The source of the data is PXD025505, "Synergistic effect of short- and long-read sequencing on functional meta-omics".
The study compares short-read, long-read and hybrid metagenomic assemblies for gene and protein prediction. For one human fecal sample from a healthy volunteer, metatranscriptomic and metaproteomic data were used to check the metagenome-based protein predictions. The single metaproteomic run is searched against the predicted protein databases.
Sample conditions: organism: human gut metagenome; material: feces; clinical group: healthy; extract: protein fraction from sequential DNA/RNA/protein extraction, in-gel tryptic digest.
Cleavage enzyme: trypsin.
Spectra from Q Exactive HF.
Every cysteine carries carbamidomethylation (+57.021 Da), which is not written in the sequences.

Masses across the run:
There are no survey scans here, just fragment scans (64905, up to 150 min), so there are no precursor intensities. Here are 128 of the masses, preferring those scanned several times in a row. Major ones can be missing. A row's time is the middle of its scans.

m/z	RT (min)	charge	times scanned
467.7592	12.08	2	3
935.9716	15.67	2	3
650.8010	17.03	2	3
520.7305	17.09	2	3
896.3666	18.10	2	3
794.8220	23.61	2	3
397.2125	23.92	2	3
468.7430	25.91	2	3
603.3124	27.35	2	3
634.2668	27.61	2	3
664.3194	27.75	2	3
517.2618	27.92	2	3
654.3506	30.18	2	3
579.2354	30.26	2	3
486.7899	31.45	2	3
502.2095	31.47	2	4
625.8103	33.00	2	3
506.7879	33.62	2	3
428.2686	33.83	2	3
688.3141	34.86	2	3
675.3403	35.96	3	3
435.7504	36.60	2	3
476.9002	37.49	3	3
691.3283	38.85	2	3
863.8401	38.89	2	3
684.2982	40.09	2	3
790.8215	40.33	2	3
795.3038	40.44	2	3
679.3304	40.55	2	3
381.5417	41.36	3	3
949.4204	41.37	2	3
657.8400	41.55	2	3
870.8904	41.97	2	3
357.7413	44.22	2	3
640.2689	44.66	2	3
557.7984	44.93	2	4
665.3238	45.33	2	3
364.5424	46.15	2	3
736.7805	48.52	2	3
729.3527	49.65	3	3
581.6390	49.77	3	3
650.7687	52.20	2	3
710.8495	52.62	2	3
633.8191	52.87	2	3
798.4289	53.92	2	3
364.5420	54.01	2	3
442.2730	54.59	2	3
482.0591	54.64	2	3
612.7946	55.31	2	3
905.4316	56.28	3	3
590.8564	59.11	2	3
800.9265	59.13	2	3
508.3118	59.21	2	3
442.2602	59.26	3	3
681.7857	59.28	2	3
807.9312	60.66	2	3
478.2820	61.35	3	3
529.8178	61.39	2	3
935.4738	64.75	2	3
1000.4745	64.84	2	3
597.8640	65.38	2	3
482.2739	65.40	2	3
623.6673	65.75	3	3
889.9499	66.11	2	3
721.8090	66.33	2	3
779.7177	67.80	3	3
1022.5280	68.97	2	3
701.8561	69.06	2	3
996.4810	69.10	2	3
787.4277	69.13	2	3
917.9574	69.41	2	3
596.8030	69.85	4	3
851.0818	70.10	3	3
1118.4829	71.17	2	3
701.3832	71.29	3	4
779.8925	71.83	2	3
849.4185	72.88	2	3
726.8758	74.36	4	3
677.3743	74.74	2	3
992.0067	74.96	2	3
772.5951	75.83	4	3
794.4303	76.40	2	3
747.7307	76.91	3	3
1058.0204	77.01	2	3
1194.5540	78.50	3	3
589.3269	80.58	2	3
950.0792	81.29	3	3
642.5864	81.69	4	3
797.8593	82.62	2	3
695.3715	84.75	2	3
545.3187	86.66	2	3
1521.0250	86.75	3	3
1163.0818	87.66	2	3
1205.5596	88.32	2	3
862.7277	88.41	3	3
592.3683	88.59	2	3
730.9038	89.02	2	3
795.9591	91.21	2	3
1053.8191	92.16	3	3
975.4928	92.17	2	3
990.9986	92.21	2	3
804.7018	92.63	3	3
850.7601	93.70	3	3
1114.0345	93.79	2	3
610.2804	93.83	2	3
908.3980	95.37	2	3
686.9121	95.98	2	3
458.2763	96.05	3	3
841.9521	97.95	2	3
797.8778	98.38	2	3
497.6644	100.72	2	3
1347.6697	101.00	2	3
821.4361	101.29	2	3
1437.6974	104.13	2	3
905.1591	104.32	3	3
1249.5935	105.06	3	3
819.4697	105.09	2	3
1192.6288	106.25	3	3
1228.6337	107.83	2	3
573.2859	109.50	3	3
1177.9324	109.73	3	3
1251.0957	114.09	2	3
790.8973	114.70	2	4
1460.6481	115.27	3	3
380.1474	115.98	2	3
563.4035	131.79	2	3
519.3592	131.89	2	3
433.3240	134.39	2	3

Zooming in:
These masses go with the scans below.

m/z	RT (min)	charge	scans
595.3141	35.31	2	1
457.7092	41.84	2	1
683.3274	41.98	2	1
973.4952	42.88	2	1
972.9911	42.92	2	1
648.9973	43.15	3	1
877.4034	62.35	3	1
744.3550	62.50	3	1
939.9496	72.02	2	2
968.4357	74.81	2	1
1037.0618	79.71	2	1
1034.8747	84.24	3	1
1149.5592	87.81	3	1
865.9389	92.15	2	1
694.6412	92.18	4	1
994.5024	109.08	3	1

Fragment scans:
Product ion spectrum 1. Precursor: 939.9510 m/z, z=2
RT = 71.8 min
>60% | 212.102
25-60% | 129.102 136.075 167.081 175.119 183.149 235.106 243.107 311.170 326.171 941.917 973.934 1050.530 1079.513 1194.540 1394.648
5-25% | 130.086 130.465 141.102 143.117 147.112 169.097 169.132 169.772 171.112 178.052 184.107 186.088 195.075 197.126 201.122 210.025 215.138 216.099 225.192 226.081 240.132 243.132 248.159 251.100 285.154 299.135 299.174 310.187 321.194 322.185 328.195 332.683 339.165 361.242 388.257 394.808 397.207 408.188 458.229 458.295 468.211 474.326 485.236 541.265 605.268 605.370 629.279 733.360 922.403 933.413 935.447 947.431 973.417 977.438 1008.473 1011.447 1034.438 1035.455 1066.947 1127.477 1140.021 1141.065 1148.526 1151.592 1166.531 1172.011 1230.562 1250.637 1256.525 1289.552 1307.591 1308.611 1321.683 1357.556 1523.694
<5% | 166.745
Rank 1: ANGLESLDACNEMLLTK
Chance of being right: 99%
Other possibilities: none
Peak annotations:
mz,ion
1194.540,y10
243.107,b3
1394.648,y12
1079.513,y9
129.102,y1-H2O
1523.694,y13
474.326,y4
1008.473,y8
361.242,y3
248.159,y2
339.165,b4-NH3
605.370,y5
147.112,y1
285.154,int(NGL)
1256.525,b12-H2O
186.088,b2
226.081,b3-NH3
468.211,b5-NH3
485.236,b5
1127.477,b11-H2O
130.086,y1-NH3

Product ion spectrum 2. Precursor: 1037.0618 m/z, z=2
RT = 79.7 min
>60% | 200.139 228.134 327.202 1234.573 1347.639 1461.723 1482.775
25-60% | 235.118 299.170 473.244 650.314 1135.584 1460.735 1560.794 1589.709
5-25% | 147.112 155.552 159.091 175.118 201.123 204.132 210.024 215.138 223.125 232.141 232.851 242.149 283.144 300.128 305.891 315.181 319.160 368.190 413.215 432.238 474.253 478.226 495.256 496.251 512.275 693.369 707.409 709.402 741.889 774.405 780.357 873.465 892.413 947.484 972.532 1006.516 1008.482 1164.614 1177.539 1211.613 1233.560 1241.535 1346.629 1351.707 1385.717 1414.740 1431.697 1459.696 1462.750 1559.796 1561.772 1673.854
Rank 1: NLVYTPHIYVVDLNIDGK
Chance of being right: 90%
Other possibilities: none
Peak annotations:
mz,ion
228.134,b2
327.202,b3
1482.775,y13
200.139,a2
1135.584,y10
473.244,b4-NH3
204.132,y2
774.405,y7
319.160,y3
741.889,y13(2+)
1414.740,b12
1385.717,y12
693.369,y12(2+)
147.112,y1
873.465,y8
972.532,y9
432.238,y4
709.402,int(PHIYVV)

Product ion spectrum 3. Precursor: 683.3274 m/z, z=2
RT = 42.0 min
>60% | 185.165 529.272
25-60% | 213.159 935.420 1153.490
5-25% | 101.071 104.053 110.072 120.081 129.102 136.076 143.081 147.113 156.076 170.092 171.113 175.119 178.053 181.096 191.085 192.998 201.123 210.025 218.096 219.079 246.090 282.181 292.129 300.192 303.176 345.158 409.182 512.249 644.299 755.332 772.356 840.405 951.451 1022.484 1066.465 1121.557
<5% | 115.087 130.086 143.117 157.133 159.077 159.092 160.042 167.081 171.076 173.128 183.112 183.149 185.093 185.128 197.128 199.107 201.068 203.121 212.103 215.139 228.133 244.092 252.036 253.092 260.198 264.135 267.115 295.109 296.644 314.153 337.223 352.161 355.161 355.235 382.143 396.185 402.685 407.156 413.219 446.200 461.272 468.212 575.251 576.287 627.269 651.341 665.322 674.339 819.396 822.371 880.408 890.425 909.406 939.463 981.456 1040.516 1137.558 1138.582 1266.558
Rank 1: VLSMYQDPEQR
Chance of being right: 99%
Other possibilities: none
Peak annotations:
mz,ion
529.272,y4
185.165,a2
1153.490,y9
935.420,y7
213.159,b2
772.356,y6
136.076,immonium Y
300.192,b3
282.181,b3-H2O
644.299,y5
303.176,y2
175.119,y1
191.085,int(SM-CO)
1066.465,y8
101.071,immonium Q
219.079,int(SM)
201.123,int(LS)
292.129,int(YQ)
104.053,immonium M
512.249,y4-NH3
755.332,y6-NH3
173.128,int(LS-CO)
267.115,int(MY-CO)
382.143,int(SMY)
407.156,int(YQD)
244.092,int(QD)
468.212,y7(2+)
413.219,b4-H2O
627.269,y5-NH3
576.287,b5-H2O
295.109,int(MY)
264.135,int(YQ-CO)
355.161,int(PEQ)
201.068,int(SM-H2O)
183.112,int(LS-H2O)

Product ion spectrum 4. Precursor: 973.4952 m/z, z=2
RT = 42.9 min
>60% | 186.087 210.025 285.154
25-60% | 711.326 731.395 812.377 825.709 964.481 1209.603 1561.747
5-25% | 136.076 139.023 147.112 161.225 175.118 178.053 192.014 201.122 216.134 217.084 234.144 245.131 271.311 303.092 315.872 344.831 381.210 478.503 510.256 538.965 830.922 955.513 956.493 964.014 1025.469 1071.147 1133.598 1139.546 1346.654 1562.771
Rank 1: NAVVTNHALNVTGGSEFSK with an M+1 precursor
Chance of being right: 99%
Other possibilities: none
Peak annotations:
mz,ion
285.154,b3
186.087,b2
1209.603,y12
964.481,precursor-NH3(2+)
812.377,y8
1561.747,y15
711.326,y7
147.112,y1
1133.598,b11
381.210,y3
1346.654,y13
510.256,y4
216.134,y2-H2O
1025.469,y10
234.144,y2
201.122,int(VT)
830.922,y16(2+)

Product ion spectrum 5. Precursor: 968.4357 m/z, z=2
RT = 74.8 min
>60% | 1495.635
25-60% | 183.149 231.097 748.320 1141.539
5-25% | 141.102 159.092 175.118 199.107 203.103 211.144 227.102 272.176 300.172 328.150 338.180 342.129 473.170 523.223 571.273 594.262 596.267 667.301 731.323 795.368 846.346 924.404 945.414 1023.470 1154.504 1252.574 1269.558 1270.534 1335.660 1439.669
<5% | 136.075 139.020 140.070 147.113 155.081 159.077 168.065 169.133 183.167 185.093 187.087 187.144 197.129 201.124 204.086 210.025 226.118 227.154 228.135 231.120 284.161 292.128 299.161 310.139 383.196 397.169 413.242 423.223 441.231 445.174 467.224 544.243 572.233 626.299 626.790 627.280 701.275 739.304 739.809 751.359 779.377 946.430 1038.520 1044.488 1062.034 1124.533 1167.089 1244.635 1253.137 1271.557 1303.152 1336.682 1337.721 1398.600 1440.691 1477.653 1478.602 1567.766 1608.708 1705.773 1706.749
Rank 1: TEPIPEDMVEQAEEYR
Chance of being right: 99%
Other possibilities: none
Peak annotations:
mz,ion
1495.635,y12
183.149,int(PI-CO)
231.097,b2
748.320,y12(2+)
924.404,y7
328.150,b3
1269.558,b11
211.144,int(PI)
342.129,int(PED)
1154.504,y9
203.103,a2
338.180,y2
795.368,y6
1023.470,y8
667.301,y5
199.107,int(EP-CO)
227.102,int(EP)
473.170,int(PEDM)
596.267,y4
175.118,y1
441.231,b4
136.075,immonium Y
467.224,y3
1398.600,y11
1705.773,y14
572.233,int(PEDMV)
310.139,b3-H2O
739.809,y12-NH3(2+)
701.275,int(PEDMVE)
413.242,a4
1608.708,y13
739.304,y12-H2O(2+)
1478.602,y12-NH3
423.223,b4-H2O
Likely co-fragmented peptide: LWTNGPIADKLQQGLQPVVDHATCSR (3+, m/z 968.83): b2 300.172, y5 594.262, y6 731.323, y7 846.346, y8 945.414, y9 1044.488, y10 1141.539, b12 1337.721, y14 1567.766

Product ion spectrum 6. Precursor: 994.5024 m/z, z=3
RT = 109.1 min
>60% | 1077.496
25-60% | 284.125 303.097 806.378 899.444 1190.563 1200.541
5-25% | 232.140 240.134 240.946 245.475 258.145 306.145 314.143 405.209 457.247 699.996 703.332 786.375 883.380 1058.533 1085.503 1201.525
Rank 1: unassigned

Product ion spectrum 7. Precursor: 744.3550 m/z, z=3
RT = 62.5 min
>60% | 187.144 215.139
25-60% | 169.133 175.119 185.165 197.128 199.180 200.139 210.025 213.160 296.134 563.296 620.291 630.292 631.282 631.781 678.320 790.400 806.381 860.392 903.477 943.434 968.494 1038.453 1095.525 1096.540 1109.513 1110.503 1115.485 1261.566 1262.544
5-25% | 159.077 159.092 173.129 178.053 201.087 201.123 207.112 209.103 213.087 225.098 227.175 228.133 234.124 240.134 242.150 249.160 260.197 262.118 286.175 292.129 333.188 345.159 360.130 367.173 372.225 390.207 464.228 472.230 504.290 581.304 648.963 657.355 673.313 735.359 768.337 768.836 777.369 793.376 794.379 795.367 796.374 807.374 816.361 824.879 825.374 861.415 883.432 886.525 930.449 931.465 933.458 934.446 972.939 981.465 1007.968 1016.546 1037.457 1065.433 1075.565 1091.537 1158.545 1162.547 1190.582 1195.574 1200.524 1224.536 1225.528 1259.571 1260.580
Rank 1: TLASHALCIFGDHQDVMSAR with an M+2 precursor
Chance of being right: 99%
Other possibilities: none
Peak annotations:
mz,ion
187.144,a2
215.139,b2
806.381,y7
563.296,y5
197.128,b2-H2O
175.119,y1
678.320,y6
1115.485,y10
1262.544,y11
296.134,int(ASH)
943.434,y8
631.781,y11(2+)
860.392,y15(2+)
472.230,y8(2+)
825.374,b15-NH3(2+)
367.173,int(ASHA)
345.159,int(ALC)
824.879,y14(2+)
816.361,y14-NH3(2+)
1007.968,y18(2+)
333.188,y3
581.304,b6
768.836,y13(2+) isotope
286.175,b3
464.228,y4
768.337,y13(2+)

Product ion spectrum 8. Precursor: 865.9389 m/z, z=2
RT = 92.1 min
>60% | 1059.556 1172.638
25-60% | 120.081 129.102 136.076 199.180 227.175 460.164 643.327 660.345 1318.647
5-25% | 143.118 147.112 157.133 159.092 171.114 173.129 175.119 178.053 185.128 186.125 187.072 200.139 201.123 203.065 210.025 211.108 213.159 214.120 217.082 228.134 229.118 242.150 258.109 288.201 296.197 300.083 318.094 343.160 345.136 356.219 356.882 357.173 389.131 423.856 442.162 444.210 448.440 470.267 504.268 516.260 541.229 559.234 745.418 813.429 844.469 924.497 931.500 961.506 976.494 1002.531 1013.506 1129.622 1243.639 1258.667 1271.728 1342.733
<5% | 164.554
Rank 1: DSDAAVLGASALGWELR
Chance of being right: 99%
Other possibilities: none
Peak annotations:
mz,ion
1059.556,y10
1172.638,y11
643.327,y5-NH3
460.164,b5
660.345,y5
1002.531,y9
175.119,y1
559.234,b6
931.500,y8
389.131,b4
159.092,immonium W
318.094,b3
288.201,y2
442.162,b5-H2O
242.150,int(AAV)
844.469,y7
213.159,int(VL)
1271.728,y12
1342.733,y13
357.173,int(DAAV)
258.109,int(DAA)
541.229,b6-H2O
143.118,int(AV-CO)
185.128,int(AL)
300.083,b3-H2O
187.072,int(DA)
171.114,int(AV)
203.065,b2
157.133,int(AL-CO)

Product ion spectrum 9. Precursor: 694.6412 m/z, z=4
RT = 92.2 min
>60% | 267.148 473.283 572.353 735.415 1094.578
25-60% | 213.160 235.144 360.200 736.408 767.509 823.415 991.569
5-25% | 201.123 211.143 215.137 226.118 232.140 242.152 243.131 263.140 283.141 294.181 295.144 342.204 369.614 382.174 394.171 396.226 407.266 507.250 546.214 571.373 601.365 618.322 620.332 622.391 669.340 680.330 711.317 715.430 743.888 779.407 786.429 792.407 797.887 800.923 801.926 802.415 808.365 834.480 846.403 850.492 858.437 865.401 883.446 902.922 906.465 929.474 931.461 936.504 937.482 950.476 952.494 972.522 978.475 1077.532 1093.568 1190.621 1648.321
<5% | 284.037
Rank 1: unassigned

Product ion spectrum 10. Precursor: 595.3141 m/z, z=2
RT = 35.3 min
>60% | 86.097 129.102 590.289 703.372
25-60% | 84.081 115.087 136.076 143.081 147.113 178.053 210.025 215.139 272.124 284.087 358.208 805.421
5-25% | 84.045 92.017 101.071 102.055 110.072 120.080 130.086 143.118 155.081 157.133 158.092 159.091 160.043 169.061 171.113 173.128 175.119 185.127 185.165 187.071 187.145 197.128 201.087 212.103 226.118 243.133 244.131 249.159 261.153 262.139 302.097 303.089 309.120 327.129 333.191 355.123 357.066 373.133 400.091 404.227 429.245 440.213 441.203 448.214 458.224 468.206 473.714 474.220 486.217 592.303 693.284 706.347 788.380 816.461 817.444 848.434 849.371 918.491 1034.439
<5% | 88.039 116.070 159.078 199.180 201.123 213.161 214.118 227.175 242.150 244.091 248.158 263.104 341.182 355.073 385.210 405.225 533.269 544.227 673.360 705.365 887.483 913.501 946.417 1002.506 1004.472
Rank 1: AAEIVNYAPNK
Chance of being right: 99%
Other possibilities: none
Peak annotations:
mz,ion
86.097,immonium L/I
129.102,y1-H2O
358.208,y3
143.081,b2
272.124,b3
115.087,a2
805.421,y7
147.113,y1
84.081,immonium K-NH3
136.076,immonium Y
102.055,immonium E
429.245,y4
706.347,y6
84.045,immonium E-H2O
130.086,y1-NH3
788.380,y7-NH3
592.303,y5
918.491,y8
244.131,a3
261.153,y2
385.210,b4
341.182,y3-NH3

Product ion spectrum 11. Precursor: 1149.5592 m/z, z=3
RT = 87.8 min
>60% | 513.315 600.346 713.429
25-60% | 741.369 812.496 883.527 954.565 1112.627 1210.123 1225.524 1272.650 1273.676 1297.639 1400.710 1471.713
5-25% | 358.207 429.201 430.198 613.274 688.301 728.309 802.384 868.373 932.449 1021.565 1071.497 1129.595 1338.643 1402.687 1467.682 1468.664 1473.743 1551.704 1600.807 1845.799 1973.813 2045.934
Rank 1: VECRPVPEEELETFEEAGACGTAAVISPIQR with an M+2 precursor
Chance of being right: 90%
Other possibilities: none
Peak annotations:
mz,ion
600.346,y5
513.315,y4
713.429,y6
883.527,y8
1272.650,y12
1400.710,y14
1112.627,y11
741.369,b6
812.496,y7
954.565,y9
1467.682,b12
1551.704,b13-NH3
1600.807,y16
1338.643,b11
613.274,b10(2+)

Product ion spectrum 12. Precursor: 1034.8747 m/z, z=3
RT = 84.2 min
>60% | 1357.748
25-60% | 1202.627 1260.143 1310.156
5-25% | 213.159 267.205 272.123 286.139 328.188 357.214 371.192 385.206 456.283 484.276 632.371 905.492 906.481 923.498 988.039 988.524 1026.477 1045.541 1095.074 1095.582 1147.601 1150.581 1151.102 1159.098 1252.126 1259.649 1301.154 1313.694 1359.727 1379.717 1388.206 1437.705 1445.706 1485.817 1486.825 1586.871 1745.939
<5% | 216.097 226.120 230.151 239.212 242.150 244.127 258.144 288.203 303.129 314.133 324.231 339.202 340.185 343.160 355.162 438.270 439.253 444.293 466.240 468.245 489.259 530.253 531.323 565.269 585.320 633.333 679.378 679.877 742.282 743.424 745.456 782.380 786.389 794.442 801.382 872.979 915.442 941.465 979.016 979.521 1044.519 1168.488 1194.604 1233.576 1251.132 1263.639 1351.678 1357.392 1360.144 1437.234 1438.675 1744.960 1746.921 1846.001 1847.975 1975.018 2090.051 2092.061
Rank 1: VLDGVTNSQVDETGTTKPLLECITSGVIR
Chance of being right: 99%
Other possibilities: none
Peak annotations:
mz,ion
1357.748,y12
1310.156,y24(2+)
1260.143,y23(2+) isotope
1202.627,y22(2+)
1359.727,y25(2+)
1095.582,y20(2+) isotope
272.123,int(DGV)
1045.541,y19(2+)
385.206,b4
213.159,b2
456.283,a5
1259.649,y23(2+)
905.492,y8
1095.074,y20(2+)
1445.706,y27(2+)
988.039,y18(2+)
1147.601,y10
357.214,a4
1486.825,y13 isotope
286.139,int(LDG)
632.371,y6
1150.581,y21-NH3(2+)
1301.154,y24-H2O(2+)
484.276,b5
1485.817,y13
1388.206,y26(2+)
1159.098,y21(2+)
923.498,y17(2+)
1586.871,y14
328.188,b3
1379.717,y26-NH3(2+)
979.521,y18-NH3(2+)
1744.960,y16
743.424,y13(2+)
1975.018,y18
216.097,int(TN)
1846.001,y17
1251.132,y23-NH3(2+)
230.151,int(TK)
2090.051,y19
679.877,y12(2+) isotope
979.016,y18-H2O(2+)
1437.234,y27-NH3(2+)
444.293,y4
531.323,y5
745.456,y7
872.979,y16(2+)
679.378,y12(2+)
786.389,b8
303.129,int(TNS)
244.127,int(SGV)
288.203,y2
585.320,b6
343.160,int(QVD)
258.144,int(GVT)

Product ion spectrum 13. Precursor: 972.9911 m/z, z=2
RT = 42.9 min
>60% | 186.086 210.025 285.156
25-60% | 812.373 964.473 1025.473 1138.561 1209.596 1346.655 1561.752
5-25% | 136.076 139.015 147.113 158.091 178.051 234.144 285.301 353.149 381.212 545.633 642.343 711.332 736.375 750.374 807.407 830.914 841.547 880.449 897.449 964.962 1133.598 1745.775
Rank 1: NAVVTNHALNVTGGSEFSK
Chance of being right: 99%
Other possibilities: none
Peak annotations:
mz,ion
285.156,b3
186.086,b2
1138.561,y11
1209.596,y12
1346.655,y13
812.373,y8
1025.473,y10
964.473,precursor-NH3(2+)
1561.752,y15
711.332,y7
158.091,a2
381.212,y3
234.144,y2
147.113,y1
1133.598,b11
830.914,y16(2+)
880.449,y17(2+)
807.407,b8
736.375,b7

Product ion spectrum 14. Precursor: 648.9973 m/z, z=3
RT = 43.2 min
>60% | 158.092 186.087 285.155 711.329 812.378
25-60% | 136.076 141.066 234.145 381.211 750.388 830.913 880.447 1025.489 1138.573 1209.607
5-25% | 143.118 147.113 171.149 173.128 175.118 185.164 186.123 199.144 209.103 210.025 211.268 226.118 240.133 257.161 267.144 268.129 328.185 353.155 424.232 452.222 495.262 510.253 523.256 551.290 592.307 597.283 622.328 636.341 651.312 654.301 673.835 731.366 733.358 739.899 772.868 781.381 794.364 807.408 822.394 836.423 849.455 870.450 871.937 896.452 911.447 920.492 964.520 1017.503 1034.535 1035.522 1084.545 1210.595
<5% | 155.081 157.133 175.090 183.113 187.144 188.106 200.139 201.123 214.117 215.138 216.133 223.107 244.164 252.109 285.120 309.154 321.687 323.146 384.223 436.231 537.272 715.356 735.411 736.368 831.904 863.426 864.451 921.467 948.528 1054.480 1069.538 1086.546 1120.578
The same neutral mass as scan 13, at another charge and at about the same time. Recurring here: scan 13's y3, y7, y8, y10, y11, y12, y16(2+) and y17(2+).
Rank 1: NAVVTNHALNVTGGSEFSK
Chance of being right: 99%
Other possibilities: none
Peak annotations:
mz,ion
158.092,a2
285.155,b3
186.087,b2
812.378,y8
711.329,y7
1025.489,y10
1138.573,y11
1209.607,y12
234.145,y2
830.913,y16(2+)
381.211,y3
880.447,y17(2+)
147.113,y1
673.835,y13(2+)
268.129,b3-NH3
911.447,y9
654.301,y6
781.381,y15(2+)
1034.535,b10
822.394,y16-NH3(2+)
171.149,int(VV-CO)
510.253,y4
353.155,int(TNH)
807.408,b8
597.283,y5
186.123,int(NV-CO)
267.144,b3-H2O
452.222,int(VTNH)
794.364,y8-H2O
772.868,y15-NH3(2+)
173.128,int(VT-CO)
209.103,int(HA)
257.161,a3
920.492,b9
1017.503,b10-NH3
871.937,y17-NH3(2+)
199.144,int(VV)
216.133,y2-H2O
436.231,int(NHAL)
201.123,int(VT)
183.113,int(VT-H2O)
252.109,int(NH)
384.223,b4
214.117,int(NV)
323.146,int(NHA)
736.368,b7

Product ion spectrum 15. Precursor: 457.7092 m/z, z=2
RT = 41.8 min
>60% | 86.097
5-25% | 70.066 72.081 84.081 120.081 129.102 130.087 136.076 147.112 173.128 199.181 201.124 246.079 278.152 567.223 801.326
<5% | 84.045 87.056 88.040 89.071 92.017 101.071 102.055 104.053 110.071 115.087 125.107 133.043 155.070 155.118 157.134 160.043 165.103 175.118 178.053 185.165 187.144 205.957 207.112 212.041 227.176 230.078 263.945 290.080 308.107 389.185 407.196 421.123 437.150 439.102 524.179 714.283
Rank 1: LSFCEMK
Chance of being right: 99%
Other possibilities: none
Peak annotations:
mz,ion
86.097,immonium L/I
120.081,immonium F
173.128,a2
129.102,y1-H2O
147.112,y1
201.124,b2
801.326,y6
84.081,immonium K-NH3
278.152,y2
567.223,y4
130.087,y1-NH3
290.080,int(CE)
437.150,int(FCE)
389.185,y3-H2O
104.053,immonium M
84.045,immonium E-H2O
407.196,y3
133.043,immonium C(cam)
102.055,immonium E
421.123,int(CEM)
524.179,int(SFCE)
308.107,int(FC)

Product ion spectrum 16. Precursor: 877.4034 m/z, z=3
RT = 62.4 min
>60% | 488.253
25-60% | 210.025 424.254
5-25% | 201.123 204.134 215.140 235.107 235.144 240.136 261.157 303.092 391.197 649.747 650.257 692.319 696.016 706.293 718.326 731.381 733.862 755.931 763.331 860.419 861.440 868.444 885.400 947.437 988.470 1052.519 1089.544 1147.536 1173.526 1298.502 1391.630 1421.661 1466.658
Rank 1: IEQCPHMSDEALASLSEATAPPM(+15.99)K with an M+1 precursor
Chance of being right: 85%
Other possibilities: none
Peak annotations:
mz,ion
488.253,y4
424.254,y4-CH4SO
947.437,y9
1298.502,b11
860.419,y8
215.140,a2
649.747,b11(2+)
885.400,b16(2+)
391.197,y3
731.381,y7
706.293,b12(2+)
201.123,int(SL)

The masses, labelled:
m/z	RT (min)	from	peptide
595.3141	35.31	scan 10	AAEIVNYAPNK
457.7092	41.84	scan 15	LSFCEMK
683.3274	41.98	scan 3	VLSMYQDPEQR
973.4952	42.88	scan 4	NAVVTNHALNVTGGSEFSK with an M+1 precursor
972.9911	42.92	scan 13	NAVVTNHALNVTGGSEFSK
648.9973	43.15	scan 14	NAVVTNHALNVTGGSEFSK
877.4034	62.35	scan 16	IEQCPHMSDEALASLSEATAPPM(+15.99)K with an M+1 precursor
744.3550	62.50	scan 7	TLASHALCIFGDHQDVMSAR with an M+2 precursor
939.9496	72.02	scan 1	ANGLESLDACNEMLLTK
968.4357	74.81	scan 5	TEPIPEDMVEQAEEYR
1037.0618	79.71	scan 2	NLVYTPHIYVVDLNIDGK
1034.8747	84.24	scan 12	VLDGVTNSQVDETGTTKPLLECITSGVIR
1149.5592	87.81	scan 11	VECRPVPEEELETFEEAGACGTAAVISPIQR with an M+2 precursor
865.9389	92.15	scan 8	DSDAAVLGASALGWELR
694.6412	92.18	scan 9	unassigned
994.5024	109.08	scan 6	unassigned